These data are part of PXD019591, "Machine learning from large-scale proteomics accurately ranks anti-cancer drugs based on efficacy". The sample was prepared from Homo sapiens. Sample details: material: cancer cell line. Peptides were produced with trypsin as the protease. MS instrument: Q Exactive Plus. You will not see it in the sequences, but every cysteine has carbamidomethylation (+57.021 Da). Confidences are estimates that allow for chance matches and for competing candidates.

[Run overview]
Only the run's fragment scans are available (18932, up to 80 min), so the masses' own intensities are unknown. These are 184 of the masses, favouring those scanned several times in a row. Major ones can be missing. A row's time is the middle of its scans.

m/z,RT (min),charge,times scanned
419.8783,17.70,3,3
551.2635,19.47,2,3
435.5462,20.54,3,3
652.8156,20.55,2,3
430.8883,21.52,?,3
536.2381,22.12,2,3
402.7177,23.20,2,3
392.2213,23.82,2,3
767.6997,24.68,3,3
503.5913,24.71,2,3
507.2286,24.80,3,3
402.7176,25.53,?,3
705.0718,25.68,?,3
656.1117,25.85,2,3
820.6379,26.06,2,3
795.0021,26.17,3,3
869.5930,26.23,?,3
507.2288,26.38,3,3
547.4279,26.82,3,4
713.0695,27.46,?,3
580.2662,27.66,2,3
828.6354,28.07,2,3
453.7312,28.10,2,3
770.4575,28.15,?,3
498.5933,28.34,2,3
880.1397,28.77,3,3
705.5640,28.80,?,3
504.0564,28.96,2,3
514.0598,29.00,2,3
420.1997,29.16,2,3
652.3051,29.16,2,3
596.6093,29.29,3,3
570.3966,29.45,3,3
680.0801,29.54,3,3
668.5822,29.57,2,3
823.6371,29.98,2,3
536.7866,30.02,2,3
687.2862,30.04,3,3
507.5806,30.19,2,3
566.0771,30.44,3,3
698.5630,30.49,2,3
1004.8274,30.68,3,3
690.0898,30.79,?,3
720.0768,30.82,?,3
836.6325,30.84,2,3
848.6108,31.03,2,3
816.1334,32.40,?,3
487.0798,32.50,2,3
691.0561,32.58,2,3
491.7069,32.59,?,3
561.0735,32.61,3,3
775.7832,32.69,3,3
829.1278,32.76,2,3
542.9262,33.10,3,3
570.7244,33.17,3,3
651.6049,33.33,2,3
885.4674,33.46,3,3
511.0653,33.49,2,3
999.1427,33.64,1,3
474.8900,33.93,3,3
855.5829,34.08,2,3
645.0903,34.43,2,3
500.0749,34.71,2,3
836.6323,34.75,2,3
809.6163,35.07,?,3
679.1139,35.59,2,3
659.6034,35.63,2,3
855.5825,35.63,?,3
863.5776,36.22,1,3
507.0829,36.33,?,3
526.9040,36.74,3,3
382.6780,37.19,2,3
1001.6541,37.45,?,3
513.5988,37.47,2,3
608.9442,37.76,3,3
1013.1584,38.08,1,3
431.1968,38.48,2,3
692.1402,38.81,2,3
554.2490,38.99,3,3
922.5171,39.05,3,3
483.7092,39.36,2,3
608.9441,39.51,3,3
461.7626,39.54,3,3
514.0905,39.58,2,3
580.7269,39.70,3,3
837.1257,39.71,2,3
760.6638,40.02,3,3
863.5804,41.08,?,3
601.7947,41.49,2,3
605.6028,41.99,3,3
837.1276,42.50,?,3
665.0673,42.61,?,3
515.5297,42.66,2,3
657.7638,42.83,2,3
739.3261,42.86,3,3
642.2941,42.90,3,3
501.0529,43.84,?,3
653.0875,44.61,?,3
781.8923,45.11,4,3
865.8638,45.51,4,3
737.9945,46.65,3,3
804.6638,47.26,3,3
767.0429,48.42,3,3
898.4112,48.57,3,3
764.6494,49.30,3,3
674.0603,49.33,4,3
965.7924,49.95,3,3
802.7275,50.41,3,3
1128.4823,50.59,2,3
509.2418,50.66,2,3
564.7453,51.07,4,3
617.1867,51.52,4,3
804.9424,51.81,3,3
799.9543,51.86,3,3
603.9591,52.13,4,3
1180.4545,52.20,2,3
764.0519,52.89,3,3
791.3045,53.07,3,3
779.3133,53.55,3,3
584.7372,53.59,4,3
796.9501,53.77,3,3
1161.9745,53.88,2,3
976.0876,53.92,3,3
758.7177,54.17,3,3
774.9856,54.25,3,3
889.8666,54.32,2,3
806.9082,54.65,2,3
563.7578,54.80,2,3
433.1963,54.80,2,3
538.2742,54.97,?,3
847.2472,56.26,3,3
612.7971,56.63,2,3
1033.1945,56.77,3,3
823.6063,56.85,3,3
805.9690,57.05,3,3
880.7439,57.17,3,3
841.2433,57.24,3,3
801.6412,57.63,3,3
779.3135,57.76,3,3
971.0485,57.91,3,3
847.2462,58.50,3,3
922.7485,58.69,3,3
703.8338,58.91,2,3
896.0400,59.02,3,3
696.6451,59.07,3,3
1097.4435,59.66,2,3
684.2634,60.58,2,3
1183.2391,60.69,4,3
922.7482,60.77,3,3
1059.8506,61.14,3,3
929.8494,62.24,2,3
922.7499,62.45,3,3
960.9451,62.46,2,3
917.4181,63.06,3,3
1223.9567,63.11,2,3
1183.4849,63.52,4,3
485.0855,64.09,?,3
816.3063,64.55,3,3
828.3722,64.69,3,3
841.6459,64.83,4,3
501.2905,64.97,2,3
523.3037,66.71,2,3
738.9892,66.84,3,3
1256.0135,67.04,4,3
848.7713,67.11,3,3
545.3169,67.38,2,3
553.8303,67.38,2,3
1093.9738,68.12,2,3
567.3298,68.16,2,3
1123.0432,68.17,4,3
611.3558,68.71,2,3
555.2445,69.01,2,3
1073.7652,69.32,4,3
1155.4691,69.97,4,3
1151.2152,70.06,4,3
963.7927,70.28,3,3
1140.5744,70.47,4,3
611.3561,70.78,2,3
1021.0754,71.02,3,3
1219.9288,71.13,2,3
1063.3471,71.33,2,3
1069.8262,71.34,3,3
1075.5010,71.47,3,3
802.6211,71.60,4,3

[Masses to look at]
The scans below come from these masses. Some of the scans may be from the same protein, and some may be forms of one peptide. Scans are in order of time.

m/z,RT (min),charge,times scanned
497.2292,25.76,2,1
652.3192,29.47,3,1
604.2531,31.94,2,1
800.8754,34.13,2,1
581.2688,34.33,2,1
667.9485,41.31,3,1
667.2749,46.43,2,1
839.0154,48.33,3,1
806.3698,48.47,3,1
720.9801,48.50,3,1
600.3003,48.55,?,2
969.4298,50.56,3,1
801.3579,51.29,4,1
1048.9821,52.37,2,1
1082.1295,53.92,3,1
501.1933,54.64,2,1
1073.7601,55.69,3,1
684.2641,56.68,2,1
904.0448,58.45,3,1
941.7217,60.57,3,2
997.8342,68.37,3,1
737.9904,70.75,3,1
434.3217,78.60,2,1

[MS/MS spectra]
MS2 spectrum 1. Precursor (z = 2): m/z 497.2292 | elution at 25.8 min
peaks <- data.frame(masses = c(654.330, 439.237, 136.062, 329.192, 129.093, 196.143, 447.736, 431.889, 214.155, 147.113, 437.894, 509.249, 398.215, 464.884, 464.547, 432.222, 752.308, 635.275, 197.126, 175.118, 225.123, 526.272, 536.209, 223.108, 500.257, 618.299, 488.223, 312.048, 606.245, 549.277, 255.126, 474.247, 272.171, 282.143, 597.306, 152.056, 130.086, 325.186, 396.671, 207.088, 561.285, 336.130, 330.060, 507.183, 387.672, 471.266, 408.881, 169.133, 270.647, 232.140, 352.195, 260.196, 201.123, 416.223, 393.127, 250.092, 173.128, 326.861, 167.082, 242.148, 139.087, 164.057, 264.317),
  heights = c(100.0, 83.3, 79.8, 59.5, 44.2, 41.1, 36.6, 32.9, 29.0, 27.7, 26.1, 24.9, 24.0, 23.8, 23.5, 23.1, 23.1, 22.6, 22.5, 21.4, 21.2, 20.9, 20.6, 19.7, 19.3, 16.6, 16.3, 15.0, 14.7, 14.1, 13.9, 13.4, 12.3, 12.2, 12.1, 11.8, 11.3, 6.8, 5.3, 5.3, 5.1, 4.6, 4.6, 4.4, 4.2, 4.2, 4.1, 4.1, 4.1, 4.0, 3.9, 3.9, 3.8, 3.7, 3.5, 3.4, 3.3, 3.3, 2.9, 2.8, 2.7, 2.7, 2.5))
Fragment annotation:
m/z 175.118: y1 +R
m/z 232.140: y2 +G
m/z 329.192: y3 +P
m/z 752.308: y7
m/z 242.148: b2 +QL
m/z 398.215: y4-H3PO4
m/z 526.272: y5-H3PO4
m/z 606.245: y5-H2O
m/z 597.306: y6-H3PO4
m/z 654.330: y7-H3PO4
m/z 225.123: b2-NH3
m/z 282.143: b3-NH3
m/z 352.195: b4-H2O
m/z 214.155: a2
m/z 488.223: parent-H2O 2+
Candidate sequences: {"QLGAQS[+79.9663]PGR": 0.99}
From: Microtubule-associated protein 1B (MAP1B, P46821) (or a close relative)

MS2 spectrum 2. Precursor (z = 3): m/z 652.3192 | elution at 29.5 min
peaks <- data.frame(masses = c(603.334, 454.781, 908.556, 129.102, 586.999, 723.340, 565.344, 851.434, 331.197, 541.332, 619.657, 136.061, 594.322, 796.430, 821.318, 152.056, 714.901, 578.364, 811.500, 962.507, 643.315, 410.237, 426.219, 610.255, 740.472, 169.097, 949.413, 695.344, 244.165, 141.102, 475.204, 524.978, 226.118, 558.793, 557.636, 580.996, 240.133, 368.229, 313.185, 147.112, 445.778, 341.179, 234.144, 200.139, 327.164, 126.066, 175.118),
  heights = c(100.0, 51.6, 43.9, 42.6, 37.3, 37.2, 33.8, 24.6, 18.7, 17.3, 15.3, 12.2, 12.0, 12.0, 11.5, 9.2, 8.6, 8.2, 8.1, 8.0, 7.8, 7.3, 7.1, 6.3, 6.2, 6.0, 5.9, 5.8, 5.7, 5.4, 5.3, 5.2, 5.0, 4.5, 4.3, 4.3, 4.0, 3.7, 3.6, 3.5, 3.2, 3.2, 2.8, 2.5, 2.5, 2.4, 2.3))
Fragment annotation:
m/z 147.112: y1 +K
m/z 234.144: y2 +S
m/z 331.197: y3 +P
m/z 541.332: y5 +PL
m/z 811.500: y8 +AAK
m/z 908.556: y9 +P
m/z 454.781: y9 2+
m/z 129.102: y1-H2O
m/z 313.185: y3-H2O
m/z 445.778: y9-H2O 2+
m/z 821.318: b7-H3PO4
m/z 949.413: b8-H3PO4
m/z 475.204: b8-H3PO4 2+
m/z 619.657: parent-H3PO4 3+
m/z 240.133: PAA internal
m/z 368.229: KPAA internal
m/z 578.364: PAAKPL internal
Candidate sequences: {"ADS[+79.9663]RES[+79.9663]LKPAAKPLPSK": 0.99}
From: Microtubule-associated protein 1B (MAP1B, P46821)

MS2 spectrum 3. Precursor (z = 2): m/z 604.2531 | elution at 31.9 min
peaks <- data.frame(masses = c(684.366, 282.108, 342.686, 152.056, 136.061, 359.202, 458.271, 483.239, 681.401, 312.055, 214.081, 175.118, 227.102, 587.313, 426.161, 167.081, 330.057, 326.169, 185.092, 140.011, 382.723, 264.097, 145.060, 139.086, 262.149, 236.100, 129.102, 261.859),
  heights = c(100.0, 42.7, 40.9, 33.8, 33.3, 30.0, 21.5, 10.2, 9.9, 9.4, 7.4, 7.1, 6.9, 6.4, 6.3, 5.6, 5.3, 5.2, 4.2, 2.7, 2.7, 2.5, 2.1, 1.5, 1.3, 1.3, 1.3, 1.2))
Fragment annotation:
m/z 175.118: y1 +R
m/z 262.149: y2 +S
m/z 359.202: y3 +P
m/z 458.271: y4 +V
m/z 587.313: y5 +E
m/z 684.366: y6 +P
m/z 342.686: y6 2+
m/z 145.060: b2 +SG
m/z 312.055: b3 +S[+79.9663]
m/z 483.239: y9-H3PO4 2+
m/z 214.081: b3-H3PO4
m/z 426.161: b5-H3PO4
m/z 167.081: PS-H2O internal
m/z 185.092: PS internal
m/z 227.102: PE internal
m/z 326.169: PEV internal
Candidate sequences: {"SGS[+79.9663]PDPEVPSR": 0.99}
From: EZH inhibitory protein (EZHIP, Q86X51)

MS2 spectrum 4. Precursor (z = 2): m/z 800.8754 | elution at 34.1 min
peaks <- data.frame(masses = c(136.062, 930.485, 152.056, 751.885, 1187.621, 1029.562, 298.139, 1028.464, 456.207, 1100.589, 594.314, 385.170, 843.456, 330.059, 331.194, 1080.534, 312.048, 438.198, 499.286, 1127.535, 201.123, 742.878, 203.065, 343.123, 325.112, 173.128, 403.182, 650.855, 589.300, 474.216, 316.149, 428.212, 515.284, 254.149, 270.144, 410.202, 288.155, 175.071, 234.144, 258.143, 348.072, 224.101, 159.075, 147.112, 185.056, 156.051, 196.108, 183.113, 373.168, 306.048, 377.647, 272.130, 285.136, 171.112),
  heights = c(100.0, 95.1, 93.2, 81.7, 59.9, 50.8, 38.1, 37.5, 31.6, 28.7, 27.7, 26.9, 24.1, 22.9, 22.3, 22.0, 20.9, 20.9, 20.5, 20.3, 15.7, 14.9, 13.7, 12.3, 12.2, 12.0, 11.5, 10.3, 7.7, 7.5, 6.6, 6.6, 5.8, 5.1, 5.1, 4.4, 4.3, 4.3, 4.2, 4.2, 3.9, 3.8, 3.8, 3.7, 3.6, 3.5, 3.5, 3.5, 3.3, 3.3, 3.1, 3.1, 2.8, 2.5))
Fragment annotation:
m/z 147.112: y1 +K
m/z 234.144: y2 +S
m/z 331.194: y3 +P
m/z 1028.464: y9
m/z 1127.535: y10 +V
m/z 203.065: b2 +DS
m/z 316.149: b3 +I
m/z 403.182: b4 +S
m/z 474.216: b5 +A
m/z 499.286: y5-H3PO4
m/z 843.456: y8-H3PO4
m/z 930.485: y9-H3PO4
m/z 1029.562: y10-H3PO4
m/z 515.284: y10-H3PO4 2+
m/z 1100.589: y11-H3PO4
m/z 1187.621: y12-H3PO4
m/z 594.314: y12-H3PO4 2+
m/z 650.855: y13-H3PO4 2+
m/z 185.056: b2-H2O
m/z 298.139: b3-H2O
m/z 385.170: b4-H2O
m/z 456.207: b5-H2O
m/z 175.071: a2
m/z 288.155: a3
m/z 751.885: parent-H3PO4 2+
m/z 159.075: SA internal
m/z 171.112: AV internal
m/z 173.128: SI-CO internal
m/z 183.113: SI-H2O internal
m/z 201.123: SI internal
m/z 258.143: EK internal
Candidate sequences: {"DSISAVSSEKVS[+79.9663]PSK": 0.98}
From: Microtubule-associated protein 1B (MAP1B, P46821)

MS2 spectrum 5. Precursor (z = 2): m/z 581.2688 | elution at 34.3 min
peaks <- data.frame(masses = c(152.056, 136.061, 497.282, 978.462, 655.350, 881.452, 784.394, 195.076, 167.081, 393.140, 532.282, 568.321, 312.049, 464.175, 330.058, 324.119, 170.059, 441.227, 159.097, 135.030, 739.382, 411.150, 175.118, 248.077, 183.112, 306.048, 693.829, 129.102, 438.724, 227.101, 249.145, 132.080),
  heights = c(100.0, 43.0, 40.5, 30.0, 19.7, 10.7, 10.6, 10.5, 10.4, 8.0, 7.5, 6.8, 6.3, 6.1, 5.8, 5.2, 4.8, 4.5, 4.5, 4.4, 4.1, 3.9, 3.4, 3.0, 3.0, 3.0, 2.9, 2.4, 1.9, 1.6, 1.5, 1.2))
Fragment annotation:
m/z 175.118: y1 +R
m/z 497.282: y5
m/z 249.145: y5 2+
m/z 568.321: y6 +A
m/z 655.350: y7 +S
m/z 784.394: y8 +E
m/z 881.452: y9 +P
m/z 441.227: y9 2+
m/z 183.112: b2-H3PO4
m/z 532.282: parent-H3PO4 2+
Candidate sequences: {"LS[+79.9663]PESAPGPAR": 0.99}
From: EZH inhibitory protein (EZHIP, Q86X51)

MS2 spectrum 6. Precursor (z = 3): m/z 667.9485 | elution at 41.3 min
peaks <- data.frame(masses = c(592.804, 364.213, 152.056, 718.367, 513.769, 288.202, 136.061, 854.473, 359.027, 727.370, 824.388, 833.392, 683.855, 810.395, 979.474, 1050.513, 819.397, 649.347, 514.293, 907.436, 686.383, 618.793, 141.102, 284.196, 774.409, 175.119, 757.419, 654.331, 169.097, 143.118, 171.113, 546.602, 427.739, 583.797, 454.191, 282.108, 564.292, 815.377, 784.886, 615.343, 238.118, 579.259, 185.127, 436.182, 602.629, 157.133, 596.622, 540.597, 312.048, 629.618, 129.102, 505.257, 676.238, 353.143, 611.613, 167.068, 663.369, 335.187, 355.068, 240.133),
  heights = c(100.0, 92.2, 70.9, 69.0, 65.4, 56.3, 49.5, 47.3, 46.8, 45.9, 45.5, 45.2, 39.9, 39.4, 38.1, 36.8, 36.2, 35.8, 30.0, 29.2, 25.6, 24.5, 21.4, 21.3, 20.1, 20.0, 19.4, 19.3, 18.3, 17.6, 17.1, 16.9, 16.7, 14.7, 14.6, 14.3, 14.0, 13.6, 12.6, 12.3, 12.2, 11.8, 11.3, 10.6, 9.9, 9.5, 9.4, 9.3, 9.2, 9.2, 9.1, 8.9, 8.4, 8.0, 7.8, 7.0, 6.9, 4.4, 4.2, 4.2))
Fragment annotation:
m/z 175.119: y1 +R
m/z 288.202: y2 +L
m/z 514.293: y4 +PE
m/z 364.213: y6 2+ +GR
m/z 513.769: y9 2+ +PSD
m/z 564.292: y10 2+ +T
m/z 592.804: y11 2+ +G
m/z 649.347: y12 2+ +L
m/z 169.097: b2 +AP
m/z 505.257: y9-NH3 2+
m/z 583.797: y11-H2O 2+
m/z 683.855: y13-H3PO4 2+
m/z 727.370: y14-H3PO4 2+
m/z 784.886: y15-H3PO4 2+
m/z 238.118: b3-H3PO4
m/z 353.143: b4-H3PO4
m/z 141.102: a2
Candidate sequences: {"APS[+79.9663]DSS[+79.9663]LGTPSDGRPELR": 0.95}
From: Cdc42-interacting protein 4 (TRIP10, Q15642)

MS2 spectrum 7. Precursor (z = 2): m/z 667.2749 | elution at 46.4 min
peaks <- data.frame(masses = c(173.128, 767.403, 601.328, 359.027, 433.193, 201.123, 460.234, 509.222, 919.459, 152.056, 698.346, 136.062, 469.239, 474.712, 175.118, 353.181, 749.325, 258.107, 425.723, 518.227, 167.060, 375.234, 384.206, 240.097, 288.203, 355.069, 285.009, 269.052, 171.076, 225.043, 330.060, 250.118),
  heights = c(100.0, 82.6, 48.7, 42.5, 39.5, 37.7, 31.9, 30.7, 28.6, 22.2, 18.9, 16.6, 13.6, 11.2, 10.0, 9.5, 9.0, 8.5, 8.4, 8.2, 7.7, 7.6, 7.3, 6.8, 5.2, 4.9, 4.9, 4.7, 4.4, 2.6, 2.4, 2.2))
Fragment annotation:
m/z 175.118: y1 +R
m/z 288.203: y2 +L
m/z 375.234: y3 +S
m/z 601.328: y5 +PE
m/z 433.193: y7 2+ +PS[+79.9663]
m/z 201.123: b2 +SI
m/z 767.403: y7-H3PO4
m/z 384.206: y7-H3PO4 2+
m/z 474.712: y8-H3PO4 2+
m/z 518.227: y9-H3PO4 2+
m/z 173.128: a2
m/z 269.052: ST[+79.9663] internal
Candidate sequences: {"SIST[+79.9663]PS[+79.9663]PESLR": 0.90, "SIS[+79.9663]TPS[+79.9663]PESLR": 0.05}
From: EZH inhibitory protein (EZHIP, Q86X51)

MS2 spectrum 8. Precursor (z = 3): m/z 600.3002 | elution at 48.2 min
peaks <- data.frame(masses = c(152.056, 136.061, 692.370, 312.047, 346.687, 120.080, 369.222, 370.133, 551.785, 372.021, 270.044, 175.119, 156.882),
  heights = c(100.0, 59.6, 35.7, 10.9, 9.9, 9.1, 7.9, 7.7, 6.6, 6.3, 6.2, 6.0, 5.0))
Fragment annotation:
m/z 175.119: y1 +R
m/z 369.222: y3 +PP
m/z 692.370: y6 +PPE
m/z 346.687: y6 2+
Candidate sequences: {"S[+79.9663]PSPPLPTHIPPEPPR": 0.30, "SPS[+79.9663]PPLPTHIPPEPPR": 0.30}
From: Phosphatase and actin regulator 4 (PHACTR4, Q8IZ21), if the peptide is right

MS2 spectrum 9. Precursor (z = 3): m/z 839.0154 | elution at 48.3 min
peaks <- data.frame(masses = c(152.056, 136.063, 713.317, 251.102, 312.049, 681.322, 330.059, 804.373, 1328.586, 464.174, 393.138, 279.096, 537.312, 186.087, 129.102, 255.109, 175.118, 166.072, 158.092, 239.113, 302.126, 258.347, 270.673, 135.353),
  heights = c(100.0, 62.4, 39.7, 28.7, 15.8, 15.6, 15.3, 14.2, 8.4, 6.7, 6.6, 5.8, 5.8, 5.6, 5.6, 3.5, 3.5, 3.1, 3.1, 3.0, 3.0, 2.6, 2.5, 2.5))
Fragment annotation:
m/z 175.118: y1 +R
m/z 537.312: y4 +KFS
m/z 713.317: y12 2+
m/z 279.096: b2 +DY
m/z 393.138: b3 +N
m/z 464.174: b4 +A
m/z 158.092: y1-NH3
m/z 681.322: y12-CH4SO 2+
m/z 804.373: y14-H3PO4 2+
m/z 251.102: a2
Candidate sequences: {"DYNASASTIS[+79.9663]PPSSM[+15.9949]EEDKFSR": 0.80}
From: Microtubule-associated protein 1B (MAP1B, P46821), if the peptide is right

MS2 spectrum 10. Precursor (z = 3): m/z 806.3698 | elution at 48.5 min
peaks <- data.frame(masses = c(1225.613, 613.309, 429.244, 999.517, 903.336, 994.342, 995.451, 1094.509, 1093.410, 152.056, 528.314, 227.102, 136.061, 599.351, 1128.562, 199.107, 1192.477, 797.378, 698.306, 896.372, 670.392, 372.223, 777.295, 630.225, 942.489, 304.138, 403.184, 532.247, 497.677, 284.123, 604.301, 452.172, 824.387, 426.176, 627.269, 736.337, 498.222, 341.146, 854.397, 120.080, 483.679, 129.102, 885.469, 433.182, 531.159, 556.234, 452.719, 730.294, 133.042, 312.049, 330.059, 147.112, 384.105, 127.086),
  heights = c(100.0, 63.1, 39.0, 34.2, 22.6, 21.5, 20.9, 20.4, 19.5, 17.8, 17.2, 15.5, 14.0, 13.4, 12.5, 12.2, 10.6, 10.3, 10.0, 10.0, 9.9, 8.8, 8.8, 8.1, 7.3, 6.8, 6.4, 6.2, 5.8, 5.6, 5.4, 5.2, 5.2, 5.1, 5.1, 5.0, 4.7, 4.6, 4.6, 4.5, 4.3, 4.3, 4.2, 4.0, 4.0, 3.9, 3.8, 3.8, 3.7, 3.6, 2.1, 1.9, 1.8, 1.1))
Fragment annotation:
m/z 147.112: y1 +K
m/z 372.223: y3 +PQ
m/z 429.244: y4 +G
m/z 528.314: y5 +V
m/z 599.351: y6 +A
m/z 670.392: y7 +A
m/z 885.469: y9 +SQ
m/z 942.489: y10 +G
m/z 999.517: y11 +G
m/z 1128.562: y12 +E
m/z 1225.613: y13 +P
m/z 613.309: y13 2+
m/z 531.159: b4
m/z 630.225: b5 +V
m/z 777.295: b6 +F
m/z 994.342: b8 +GC
m/z 497.677: b8 2+
m/z 1093.410: b9 +V
m/z 1192.477: b10 +V
m/z 129.102: y1-H2O
m/z 604.301: y13-H2O 2+
m/z 304.138: b3-H3PO4
m/z 384.105: b3-H2O
m/z 433.182: b4-H3PO4
m/z 532.247: b5-H3PO4
m/z 736.337: b7-H3PO4
m/z 896.372: b8-H3PO4
m/z 498.222: b9-H3PO4 2+
m/z 1094.509: b10-H3PO4
m/z 199.107: PE-CO internal
m/z 227.102: PE internal
m/z 284.123: PEG internal
m/z 341.146: PEGG internal
m/z 556.234: PEGGSQ internal
m/z 120.080: immonium F
m/z 133.042: immonium C(cam)
Candidate sequences: {"S[+79.9663]PHEVFGCVVPEGGSQAAVGPQK": 0.99}
From: EZH inhibitory protein (EZHIP, Q86X51)

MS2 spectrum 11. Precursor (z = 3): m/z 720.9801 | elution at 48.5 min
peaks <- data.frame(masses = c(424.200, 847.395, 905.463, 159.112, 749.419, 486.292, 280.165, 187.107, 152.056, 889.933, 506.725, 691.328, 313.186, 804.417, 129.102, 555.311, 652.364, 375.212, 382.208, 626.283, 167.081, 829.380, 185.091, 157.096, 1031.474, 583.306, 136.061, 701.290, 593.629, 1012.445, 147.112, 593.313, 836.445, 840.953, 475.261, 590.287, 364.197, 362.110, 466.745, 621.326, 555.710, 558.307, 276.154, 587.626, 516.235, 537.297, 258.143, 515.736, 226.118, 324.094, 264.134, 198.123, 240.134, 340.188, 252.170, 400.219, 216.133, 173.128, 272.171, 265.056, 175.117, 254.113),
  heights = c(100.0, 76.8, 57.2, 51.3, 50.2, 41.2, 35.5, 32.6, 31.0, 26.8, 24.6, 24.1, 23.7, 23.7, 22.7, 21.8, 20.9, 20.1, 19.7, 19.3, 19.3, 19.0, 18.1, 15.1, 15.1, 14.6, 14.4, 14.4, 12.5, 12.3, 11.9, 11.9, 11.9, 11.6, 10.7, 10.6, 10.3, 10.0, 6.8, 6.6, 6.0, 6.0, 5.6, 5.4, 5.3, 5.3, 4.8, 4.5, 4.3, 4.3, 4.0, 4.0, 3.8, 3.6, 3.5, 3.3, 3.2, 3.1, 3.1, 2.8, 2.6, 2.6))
Fragment annotation:
m/z 147.112: y1 +K
m/z 276.154: y2 +E
m/z 486.292: y4 +PL
m/z 847.395: y7 +PPS[+79.9663]
m/z 424.200: y7 2+
m/z 1031.474: y9 +PS
m/z 516.235: y9 2+
m/z 187.107: b2 +VS
m/z 129.102: y1-H2O
m/z 258.143: y2-H2O
m/z 555.311: y5-H3PO4
m/z 652.364: y6-H3PO4
m/z 749.419: y7-H3PO4
m/z 829.380: y7-H2O
m/z 375.212: y7-H3PO4 2+
m/z 836.445: y8-H3PO4
m/z 159.112: a2
m/z 157.096: SP-CO internal
m/z 167.081: SP-H2O internal
m/z 185.091: SP internal
m/z 198.123: SK-H2O internal
m/z 216.133: SK internal
m/z 265.056: S[+79.9663]P internal
m/z 313.186: PSK internal
m/z 340.188: PLE internal
m/z 362.110: PPS[+79.9663] internal
m/z 400.219: SPSK internal
m/z 701.290: PPS[+79.9663]PLE internal
Candidate sequences: {"VSPSKS[+79.9663]PSLS[+79.9663]PSPPS[+79.9663]PLEK": 0.45, "VSPS[+79.9663]KSPSLS[+79.9663]PSPPS[+79.9663]PLEK": 0.15, "VSPSKSPS[+79.9663]LS[+79.9663]PSPPS[+79.9663]PLEK": 0.10, "VSPSKS[+79.9663]PS[+79.9663]LSPSPPS[+79.9663]PLEK": 0.10}
From: Microtubule-associated protein 1B (MAP1B, P46821), if the peptide is right

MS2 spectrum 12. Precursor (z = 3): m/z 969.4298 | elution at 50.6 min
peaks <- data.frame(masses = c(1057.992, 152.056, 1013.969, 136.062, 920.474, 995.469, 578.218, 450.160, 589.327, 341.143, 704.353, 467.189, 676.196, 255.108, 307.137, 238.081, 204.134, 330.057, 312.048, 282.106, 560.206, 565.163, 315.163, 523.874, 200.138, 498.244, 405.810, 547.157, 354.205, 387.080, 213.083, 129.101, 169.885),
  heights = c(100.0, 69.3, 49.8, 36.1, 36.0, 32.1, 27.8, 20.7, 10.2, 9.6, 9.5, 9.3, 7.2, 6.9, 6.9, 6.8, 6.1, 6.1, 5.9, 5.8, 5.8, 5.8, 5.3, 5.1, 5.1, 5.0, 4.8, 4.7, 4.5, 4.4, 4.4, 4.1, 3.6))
Fragment annotation:
m/z 204.134: y2 +GK
m/z 589.327: y5 +KQE
m/z 704.353: y6 +D
m/z 995.469: y8 +YQ
m/z 498.244: y8 2+
m/z 1057.992: y19 2+
m/z 565.163: b5
m/z 129.101: y1-H2O
m/z 315.163: y3-H2O
m/z 255.108: b3-H3PO4
m/z 467.189: b5-H3PO4
m/z 547.157: b5-H2O
m/z 676.196: b6-NH3
m/z 341.143: PDQ internal
Candidate sequences: {"QGS[+79.9663]PDQVSPVSEMTSTSLYQDKQEGK": 0.90}
From: Microtubule-associated protein 1B (MAP1B, P46821)

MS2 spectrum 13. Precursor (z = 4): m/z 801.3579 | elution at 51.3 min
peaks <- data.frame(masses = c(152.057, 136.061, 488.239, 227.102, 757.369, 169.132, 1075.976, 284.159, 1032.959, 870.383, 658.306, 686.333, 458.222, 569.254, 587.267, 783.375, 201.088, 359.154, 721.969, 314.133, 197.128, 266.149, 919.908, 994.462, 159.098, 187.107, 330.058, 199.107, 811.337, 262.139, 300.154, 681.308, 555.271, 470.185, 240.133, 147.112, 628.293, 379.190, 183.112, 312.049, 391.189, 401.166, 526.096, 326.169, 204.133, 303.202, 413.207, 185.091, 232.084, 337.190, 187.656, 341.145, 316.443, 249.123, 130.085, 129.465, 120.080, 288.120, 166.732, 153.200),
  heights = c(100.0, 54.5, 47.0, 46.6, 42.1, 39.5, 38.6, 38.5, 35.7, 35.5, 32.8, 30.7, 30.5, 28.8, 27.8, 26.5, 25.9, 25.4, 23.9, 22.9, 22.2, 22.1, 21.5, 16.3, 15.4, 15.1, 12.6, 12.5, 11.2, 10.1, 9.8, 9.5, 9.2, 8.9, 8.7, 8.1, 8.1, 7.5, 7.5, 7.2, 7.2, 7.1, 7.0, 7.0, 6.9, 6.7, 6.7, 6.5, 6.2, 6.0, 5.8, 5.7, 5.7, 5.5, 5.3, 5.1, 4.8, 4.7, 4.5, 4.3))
Fragment annotation:
m/z 147.112: y1 +K
m/z 262.139: y2 +D
m/z 187.107: b2 +VS
m/z 458.222: b5 +AEA
m/z 587.267: b6 +E
m/z 686.333: b7 +V
m/z 757.369: b8 +A
m/z 130.085: y1-NH3
m/z 628.293: y6-H3PO4
m/z 870.383: y15-H3PO4 2+
m/z 919.908: y16-H3PO4 2+
m/z 1032.959: y18-H3PO4 2+
m/z 240.133: b3-H2O
m/z 569.254: b6-H2O
m/z 266.149: PVS-H2O internal
m/z 284.159: PVS internal
m/z 288.120: SAE internal
m/z 300.154: AEV internal
m/z 314.133: SPE internal
m/z 326.169: PEV internal
m/z 341.145: TQE-H2O internal
m/z 359.154: TQE internal
m/z 401.166: AEAE internal
m/z 555.271: PEVTQ internal
Candidate sequences: {"VSAEAEVAPVSPEVTQEVVEEHCAS[+79.9663]PEDK": 0.85}
From: Microtubule-associated protein 1B (MAP1B, P46821)

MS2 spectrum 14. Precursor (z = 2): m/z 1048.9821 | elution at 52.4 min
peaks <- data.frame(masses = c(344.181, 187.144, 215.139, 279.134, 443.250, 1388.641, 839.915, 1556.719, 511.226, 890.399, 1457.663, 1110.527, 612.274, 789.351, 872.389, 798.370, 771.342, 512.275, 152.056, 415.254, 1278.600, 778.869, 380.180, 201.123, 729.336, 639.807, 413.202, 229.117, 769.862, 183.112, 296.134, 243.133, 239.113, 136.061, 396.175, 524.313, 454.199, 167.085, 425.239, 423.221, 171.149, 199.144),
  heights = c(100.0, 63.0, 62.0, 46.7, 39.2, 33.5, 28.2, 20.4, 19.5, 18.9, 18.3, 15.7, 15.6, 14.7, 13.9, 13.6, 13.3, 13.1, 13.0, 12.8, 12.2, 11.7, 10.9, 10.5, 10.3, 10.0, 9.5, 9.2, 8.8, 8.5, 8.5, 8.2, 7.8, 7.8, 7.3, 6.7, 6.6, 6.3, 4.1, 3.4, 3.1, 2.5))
Fragment annotation:
m/z 279.134: y2 +PY
m/z 380.180: y3 +T
m/z 789.351: y8
m/z 890.399: y9 +T
m/z 1388.641: y14
m/z 215.139: b2 +TL
m/z 344.181: b3 +E
m/z 443.250: b4 +V
m/z 771.342: y8-H2O
m/z 872.389: y9-H2O
m/z 1457.663: y15-H3PO4
m/z 729.336: y15-H3PO4 2+
m/z 1556.719: y16-H3PO4
m/z 778.869: y16-H3PO4 2+
m/z 425.239: b4-H2O
m/z 187.144: a2
m/z 415.254: a4
m/z 171.149: VV-CO internal
m/z 183.112: VT-H2O internal
m/z 199.144: VV internal
m/z 201.123: VT internal
m/z 229.117: EV internal
m/z 239.113: HT internal
m/z 243.133: LE internal
m/z 296.134: GHT internal
Candidate sequences: {"TLEVVS[+79.9663]PSQSVTGSAGHTPY": 0.90}
From: Microtubule-associated protein 1B (MAP1B, P46821)

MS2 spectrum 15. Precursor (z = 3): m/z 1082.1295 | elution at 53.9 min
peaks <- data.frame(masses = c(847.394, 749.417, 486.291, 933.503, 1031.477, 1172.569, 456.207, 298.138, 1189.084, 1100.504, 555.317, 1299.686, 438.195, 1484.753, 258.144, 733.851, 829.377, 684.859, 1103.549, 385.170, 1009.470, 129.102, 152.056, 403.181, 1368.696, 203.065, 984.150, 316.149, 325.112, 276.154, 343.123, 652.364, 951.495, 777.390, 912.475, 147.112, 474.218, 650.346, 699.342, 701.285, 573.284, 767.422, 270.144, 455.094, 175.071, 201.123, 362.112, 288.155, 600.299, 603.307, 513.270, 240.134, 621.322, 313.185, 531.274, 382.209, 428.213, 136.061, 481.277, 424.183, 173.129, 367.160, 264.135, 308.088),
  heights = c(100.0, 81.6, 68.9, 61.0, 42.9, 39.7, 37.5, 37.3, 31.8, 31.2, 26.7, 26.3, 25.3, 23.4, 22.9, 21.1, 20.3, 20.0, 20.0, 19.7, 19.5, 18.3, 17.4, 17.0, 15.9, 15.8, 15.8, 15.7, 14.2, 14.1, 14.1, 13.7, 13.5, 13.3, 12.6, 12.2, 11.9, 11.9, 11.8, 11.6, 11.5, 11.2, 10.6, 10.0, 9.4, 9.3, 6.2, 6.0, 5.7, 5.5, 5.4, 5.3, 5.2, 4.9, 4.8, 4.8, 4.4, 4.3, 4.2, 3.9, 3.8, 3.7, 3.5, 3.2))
Compared with scan 4, the neutral mass is about 1643.63 Da heavier. The peaks in common include that scan's b2, b3, b4, b5 and y1.
Fragment annotation:
m/z 147.112: y1 +K
m/z 276.154: y2 +E
m/z 486.291: y4 +PL
m/z 847.394: y7 +PPS[+79.9663]
m/z 1031.477: y9 +PS
m/z 203.065: b2 +DS
m/z 316.149: b3 +I
m/z 403.181: b4 +S
m/z 474.218: b5 +A
m/z 573.284: b6 +V
m/z 1103.549: b11
m/z 129.102: y1-H2O
m/z 258.144: y2-H2O
m/z 555.317: y5-H3PO4
m/z 652.364: y6-H3PO4
m/z 367.160: y6-NH3 2+
m/z 749.417: y7-H3PO4
m/z 829.377: y7-H2O
m/z 933.503: y9-H3PO4
m/z 1100.504: y10-H3PO4
m/z 699.342: y13-H3PO4 2+
m/z 298.138: b3-H2O
m/z 385.170: b4-H2O
m/z 456.207: b5-H2O
m/z 1172.569: b12-H3PO4
m/z 1484.753: b15-H3PO4
m/z 175.071: a2
m/z 288.155: a3
m/z 173.129: SI-CO internal
m/z 201.123: SI internal
m/z 313.185: PSK internal
m/z 362.112: PPS[+79.9663] internal
m/z 701.285: PPS[+79.9663]PLE internal
Candidate sequences: {"DSISAVSSEKVS[+79.9663]PSKS[+79.9663]PSLS[+79.9663]PSPPS[+79.9663]PLEK": 0.75, "DSISAVSSEKVSPS[+79.9663]KS[+79.9663]PSLS[+79.9663]PSPPS[+79.9663]PLEK": 0.15, "DSISAVSSEKVS[+79.9663]PS[+79.9663]KSPSLS[+79.9663]PSPPS[+79.9663]PLEK": 0.05}
From: Microtubule-associated protein 1B (MAP1B, P46821)

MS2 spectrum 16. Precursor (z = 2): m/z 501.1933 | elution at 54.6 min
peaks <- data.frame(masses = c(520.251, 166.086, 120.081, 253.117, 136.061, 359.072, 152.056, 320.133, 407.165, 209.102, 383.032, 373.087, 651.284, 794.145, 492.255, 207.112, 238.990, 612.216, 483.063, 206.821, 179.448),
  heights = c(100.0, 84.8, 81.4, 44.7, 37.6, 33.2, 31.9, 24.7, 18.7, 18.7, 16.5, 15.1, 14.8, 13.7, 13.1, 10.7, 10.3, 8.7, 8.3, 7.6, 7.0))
Fragment annotation:
m/z 166.086: y1 +F
m/z 253.117: y2 +S
m/z 209.102: b2 +HA
m/z 320.133: b3-H2O
m/z 407.165: b4-H3PO4
m/z 520.251: b5-H3PO4
m/z 651.284: b6-H3PO4
m/z 120.081: immonium F
Candidate sequences: {"HAES[+79.9663]IMSF": 0.99}
From: Cdc42 effector protein 4 (CDC42EP4, Q9H3Q1)

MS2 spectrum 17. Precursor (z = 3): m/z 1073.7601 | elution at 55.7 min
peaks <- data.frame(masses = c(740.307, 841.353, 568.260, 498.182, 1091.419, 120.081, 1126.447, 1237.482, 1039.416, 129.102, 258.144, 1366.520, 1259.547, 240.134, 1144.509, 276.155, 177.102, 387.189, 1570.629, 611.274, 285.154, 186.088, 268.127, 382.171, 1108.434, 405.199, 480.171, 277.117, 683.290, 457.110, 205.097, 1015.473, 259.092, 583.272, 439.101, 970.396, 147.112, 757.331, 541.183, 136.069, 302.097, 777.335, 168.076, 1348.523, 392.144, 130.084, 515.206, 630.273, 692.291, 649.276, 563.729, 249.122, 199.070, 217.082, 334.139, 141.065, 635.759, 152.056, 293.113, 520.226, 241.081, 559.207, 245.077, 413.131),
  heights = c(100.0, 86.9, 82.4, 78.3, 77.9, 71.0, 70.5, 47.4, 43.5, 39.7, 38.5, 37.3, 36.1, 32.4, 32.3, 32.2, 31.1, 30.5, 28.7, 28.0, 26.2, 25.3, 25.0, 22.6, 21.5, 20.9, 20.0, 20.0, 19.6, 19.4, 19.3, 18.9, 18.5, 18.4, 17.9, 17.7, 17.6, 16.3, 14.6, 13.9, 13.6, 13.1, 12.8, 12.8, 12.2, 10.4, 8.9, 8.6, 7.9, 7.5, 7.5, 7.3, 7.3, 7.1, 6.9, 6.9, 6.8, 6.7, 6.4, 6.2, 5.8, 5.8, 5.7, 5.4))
Fragment annotation:
m/z 147.112: y1 +K
m/z 276.155: y2 +E
m/z 405.199: y3 +E
m/z 568.260: y4 +Y
m/z 683.290: y5 +D
m/z 740.307: y6 +G
m/z 841.353: y7 +T
m/z 970.396: y8 +E
m/z 186.088: b2 +QG
m/z 285.154: b3 +V
m/z 515.206: b5 +DD
m/z 757.331: b7 +IE
m/z 129.102: y1-H2O
m/z 130.084: y1-NH3
m/z 258.144: y2-H2O
m/z 387.189: y3-H2O
m/z 1039.416: y9-H3PO4
m/z 1126.447: y10-H3PO4
m/z 563.729: y10-H3PO4 2+
m/z 168.076: b2-H2O
m/z 268.127: b3-NH3
m/z 382.171: b4-H2O
m/z 498.182: b5-NH3
m/z 611.274: b6-NH3
m/z 1015.473: b9-NH3
m/z 1144.509: b10-NH3
m/z 1259.547: b11-NH3
m/z 630.273: b11-NH3 2+
m/z 177.102: GF-CO internal
m/z 199.070: ES-H2O internal
m/z 205.097: GF internal
m/z 217.082: ES internal
m/z 241.081: EE-H2O internal
m/z 245.077: ED internal
m/z 249.122: FE-CO internal
m/z 259.092: EE internal
m/z 277.117: FE internal
m/z 293.113: YE internal
m/z 302.097: DEG internal
m/z 334.139: GFE internal
m/z 392.144: FED internal
m/z 120.081: immonium F
Candidate sequences: {"QGVDDIEKFEDEGAGFEESS[+79.9663]ETGDYEEK": 0.90, "QGVDDIEKFEDEGAGFEES[+79.9663]SETGDYEEK": 0.10}
From: Microtubule-associated protein 1B (MAP1B, P46821)

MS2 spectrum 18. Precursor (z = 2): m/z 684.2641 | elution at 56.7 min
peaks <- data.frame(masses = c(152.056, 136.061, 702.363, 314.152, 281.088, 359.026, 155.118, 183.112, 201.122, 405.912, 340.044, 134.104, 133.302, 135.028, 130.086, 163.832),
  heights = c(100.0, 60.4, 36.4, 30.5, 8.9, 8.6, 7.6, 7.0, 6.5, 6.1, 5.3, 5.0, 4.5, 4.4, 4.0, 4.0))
Fragment annotation:
m/z 702.363: y6
m/z 281.088: b2 +S[+79.9663]L
m/z 130.086: y1-NH3
m/z 183.112: b2-H3PO4
m/z 314.152: b3-H3PO4
Candidate sequences: {"S[+79.9663]LMSS[+79.9663]PEDLTK": 0.55, "S[+79.9663]LMS[+79.9663]SPEDLTK": 0.30}
From: Microtubule-associated protein 1B (MAP1B, P46821)

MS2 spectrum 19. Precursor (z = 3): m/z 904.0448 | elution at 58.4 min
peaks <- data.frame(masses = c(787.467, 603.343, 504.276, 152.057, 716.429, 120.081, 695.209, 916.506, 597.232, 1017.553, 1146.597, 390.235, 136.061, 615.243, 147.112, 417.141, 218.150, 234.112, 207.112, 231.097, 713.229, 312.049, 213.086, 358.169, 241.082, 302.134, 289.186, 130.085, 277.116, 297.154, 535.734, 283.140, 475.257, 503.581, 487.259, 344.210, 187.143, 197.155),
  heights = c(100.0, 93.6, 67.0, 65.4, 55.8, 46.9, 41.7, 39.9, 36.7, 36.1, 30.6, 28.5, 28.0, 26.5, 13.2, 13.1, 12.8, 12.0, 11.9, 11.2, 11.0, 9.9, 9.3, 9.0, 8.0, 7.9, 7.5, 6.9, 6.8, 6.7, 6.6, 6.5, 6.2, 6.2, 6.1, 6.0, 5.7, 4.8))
Fragment annotation:
m/z 147.112: y1 +K
m/z 218.150: y2 +A
m/z 289.186: y3 +A
m/z 390.235: y4 +T
m/z 504.276: y5 +N
m/z 603.343: y6 +V
m/z 716.429: y7 +L
m/z 787.467: y8 +A
m/z 916.506: y9 +E
m/z 1017.553: y10 +T
m/z 1146.597: y11 +E
m/z 130.085: y1-NH3
m/z 417.141: b4-H3PO4
m/z 615.243: b6-H3PO4
m/z 695.209: b6-H2O
m/z 213.086: ET-H2O internal
m/z 231.097: ET internal
m/z 277.116: FE internal
m/z 302.134: TEA internal
m/z 358.169: NTAA internal
m/z 120.081: immonium F
Candidate sequences: {"MSES[+79.9663]PTPCSGSSFEETEALVNTAAK": 0.70, "MS[+79.9663]ESPTPCSGSSFEETEALVNTAAK": 0.15, "MSESPT[+79.9663]PCSGSSFEETEALVNTAAK": 0.05}
From: Transforming acidic coiled-coil-containing protein 2 (TACC2, O95359)

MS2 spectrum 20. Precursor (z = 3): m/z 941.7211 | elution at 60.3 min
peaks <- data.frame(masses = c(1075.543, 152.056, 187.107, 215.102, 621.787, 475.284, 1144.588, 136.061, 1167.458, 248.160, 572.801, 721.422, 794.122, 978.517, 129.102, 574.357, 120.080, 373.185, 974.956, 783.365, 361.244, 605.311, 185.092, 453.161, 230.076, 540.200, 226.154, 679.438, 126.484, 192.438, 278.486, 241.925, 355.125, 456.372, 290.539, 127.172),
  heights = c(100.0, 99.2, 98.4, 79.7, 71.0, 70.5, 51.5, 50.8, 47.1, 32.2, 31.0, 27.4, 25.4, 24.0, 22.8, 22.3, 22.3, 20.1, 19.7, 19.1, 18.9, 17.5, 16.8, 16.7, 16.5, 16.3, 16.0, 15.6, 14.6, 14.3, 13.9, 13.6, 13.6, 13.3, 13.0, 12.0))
Fragment annotation:
m/z 248.160: y2 +TK
m/z 361.244: y3 +I
m/z 475.284: y4 +N
m/z 574.357: y5 +V
m/z 721.422: y6 +F
m/z 978.517: y8 +QE
m/z 621.787: y10 2+ +PS[+79.9663]
m/z 215.102: b2 +DV
m/z 129.102: y1-H2O
m/z 1144.588: y10-H3PO4
m/z 572.801: y10-H3PO4 2+
m/z 187.107: a2
m/z 185.092: SP internal
m/z 120.080: immonium F
Candidate sequences: {"DVMSDETNNEETESPS[+79.9663]QEFVNITK": 0.90}
From: Microtubule-associated protein 1B (MAP1B, P46821)

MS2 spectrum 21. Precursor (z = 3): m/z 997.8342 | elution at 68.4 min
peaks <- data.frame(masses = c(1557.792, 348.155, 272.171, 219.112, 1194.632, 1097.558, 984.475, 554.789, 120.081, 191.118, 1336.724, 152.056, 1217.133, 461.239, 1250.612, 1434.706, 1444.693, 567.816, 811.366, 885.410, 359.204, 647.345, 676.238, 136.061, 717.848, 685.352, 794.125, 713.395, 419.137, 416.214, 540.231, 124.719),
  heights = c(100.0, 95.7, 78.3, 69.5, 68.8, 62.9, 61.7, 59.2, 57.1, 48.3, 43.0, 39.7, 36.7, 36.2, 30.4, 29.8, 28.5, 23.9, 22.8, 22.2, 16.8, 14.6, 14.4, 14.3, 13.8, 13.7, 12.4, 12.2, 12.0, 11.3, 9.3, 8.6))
Fragment annotation:
m/z 272.171: y2 +PR
m/z 359.204: y3 +S
m/z 811.366: y7
m/z 1250.612: y11
m/z 1434.706: y13 +PS
m/z 717.848: y13 2+
m/z 219.112: b2 +FA
m/z 348.155: b3 +E
m/z 461.239: b4 +L
m/z 1444.693: b12
m/z 1557.792: b13 +L
m/z 713.395: y7-H3PO4
m/z 1336.724: y13-H3PO4
m/z 1217.133: y22-H3PO4 2+
m/z 191.118: a2
m/z 120.081: immonium F
Candidate sequences: {"FAELPEFRPEEVLPSPTLQS[+79.9663]LATSPR": 0.45, "FAELPEFRPEEVLPSPTLQSLATS[+79.9663]PR": 0.25, "FAELPEFRPEEVLPSPTLQSLAT[+79.9663]SPR": 0.20}
From: Protein capicua homolog (CIC, Q96RK0)

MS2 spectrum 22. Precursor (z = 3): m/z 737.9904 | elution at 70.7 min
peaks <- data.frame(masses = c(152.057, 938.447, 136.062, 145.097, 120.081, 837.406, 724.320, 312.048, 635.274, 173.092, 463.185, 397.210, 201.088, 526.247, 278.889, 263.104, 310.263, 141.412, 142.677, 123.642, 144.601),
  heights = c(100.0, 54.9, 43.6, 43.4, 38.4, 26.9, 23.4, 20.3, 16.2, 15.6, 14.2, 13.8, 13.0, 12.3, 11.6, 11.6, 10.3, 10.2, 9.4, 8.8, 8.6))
Fragment annotation:
m/z 397.210: y3 +SYK
m/z 526.247: y4 +E
m/z 173.092: b2 +TA
m/z 635.274: b6
m/z 724.320: y6-H3PO4
m/z 837.406: y7-H3PO4
m/z 938.447: y8-H3PO4
m/z 145.097: a2
m/z 201.088: EA internal
m/z 263.104: FD internal
m/z 463.185: AFDE internal
m/z 120.081: immonium F
Candidate sequences: {"TAFDEAIAELDTLS[+79.9663]EESYK": 0.90}
From: 14-3-3 protein zeta/delta (YWHAZ, P63104)

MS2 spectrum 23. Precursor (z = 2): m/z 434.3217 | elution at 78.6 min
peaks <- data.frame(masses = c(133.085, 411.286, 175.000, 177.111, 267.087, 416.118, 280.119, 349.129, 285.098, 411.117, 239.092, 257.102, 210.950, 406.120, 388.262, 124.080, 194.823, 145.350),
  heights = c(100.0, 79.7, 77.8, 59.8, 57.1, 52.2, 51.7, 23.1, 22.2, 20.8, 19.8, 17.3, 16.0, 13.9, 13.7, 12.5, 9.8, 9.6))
Fragment annotation: nothing assigned
Candidate sequences: not identified

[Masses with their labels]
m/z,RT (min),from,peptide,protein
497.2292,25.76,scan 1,QLGAQS[+79.9663]PGR,MAP1B (or a close relative)
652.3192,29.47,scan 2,ADS[+79.9663]RES[+79.9663]LKPAAKPLPSK,MAP1B
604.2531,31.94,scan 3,SGS[+79.9663]PDPEVPSR,EZHIP
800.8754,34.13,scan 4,DSISAVSSEKVS[+79.9663]PSK,MAP1B
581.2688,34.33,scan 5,LS[+79.9663]PESAPGPAR,EZHIP
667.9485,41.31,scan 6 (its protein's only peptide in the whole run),APS[+79.9663]DSS[+79.9663]LGTPSDGRPELR,TRIP10 (rests on one peptide)
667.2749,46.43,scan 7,SIST[+79.9663]PS[+79.9663]PESLR (site uncertain),EZHIP
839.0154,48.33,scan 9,DYNASASTIS[+79.9663]PPSSM[+15.9949]EEDKFSR (uncertain),"MAP1B, if the peptide is right"
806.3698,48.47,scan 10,S[+79.9663]PHEVFGCVVPEGGSQAAVGPQK,EZHIP
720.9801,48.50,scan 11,VSPSKS[+79.9663]PSLS[+79.9663]PSPPS[+79.9663]PLEK (only a guess),"MAP1B, if the peptide is right"
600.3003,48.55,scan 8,S[+79.9663]PSPPLPTHIPPEPPR (only a guess),"PHACTR4, if the peptide is right"
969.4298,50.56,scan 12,QGS[+79.9663]PDQVSPVSEMTSTSLYQDKQEGK,MAP1B
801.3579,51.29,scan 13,VSAEAEVAPVSPEVTQEVVEEHCAS[+79.9663]PEDK,MAP1B
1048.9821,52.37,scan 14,TLEVVS[+79.9663]PSQSVTGSAGHTPY,MAP1B
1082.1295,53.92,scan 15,DSISAVSSEKVS[+79.9663]PSKS[+79.9663]PSLS[+79.9663]PSPPS[+79.9663]PLEK (site uncertain),MAP1B
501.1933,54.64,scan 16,HAES[+79.9663]IMSF,CDC42EP4
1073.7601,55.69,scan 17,QGVDDIEKFEDEGAGFEESS[+79.9663]ETGDYEEK (site uncertain),MAP1B
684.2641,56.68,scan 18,S[+79.9663]LMSS[+79.9663]PEDLTK (site uncertain),MAP1B
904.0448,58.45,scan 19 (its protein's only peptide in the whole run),MSES[+79.9663]PTPCSGSSFEETEALVNTAAK (site uncertain),TACC2 (rests on one peptide)
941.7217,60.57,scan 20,DVMSDETNNEETESPS[+79.9663]QEFVNITK,MAP1B
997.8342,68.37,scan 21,FAELPEFRPEEVLPSPTLQS[+79.9663]LATSPR (site uncertain),CIC
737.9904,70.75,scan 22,TAFDEAIAELDTLS[+79.9663]EESYK,YWHAZ
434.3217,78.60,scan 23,unknown,-

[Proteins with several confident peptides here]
- Scans 1, 2, 4, 12, 13, 14, 15, 17, 18 and 20: 10 peptides of Microtubule-associated protein 1B (MAP1B, P46821). These scans cover residues 539-555, 828-838, 918-945, 1071-1079, 1141-1164, 1241-1269, 1288-1336 and 1436-1461 of its 2468 residues. 1 of the peptides could also come from a close relative. Scans 9 and 11 may belong here too.
- Scans 3, 5, 7 and 10: 4 peptides of EZH inhibitory protein (EZHIP, Q86X51). These scans cover residues 105-127, 258-268, 385-395 and 460-470 of its 503 residues.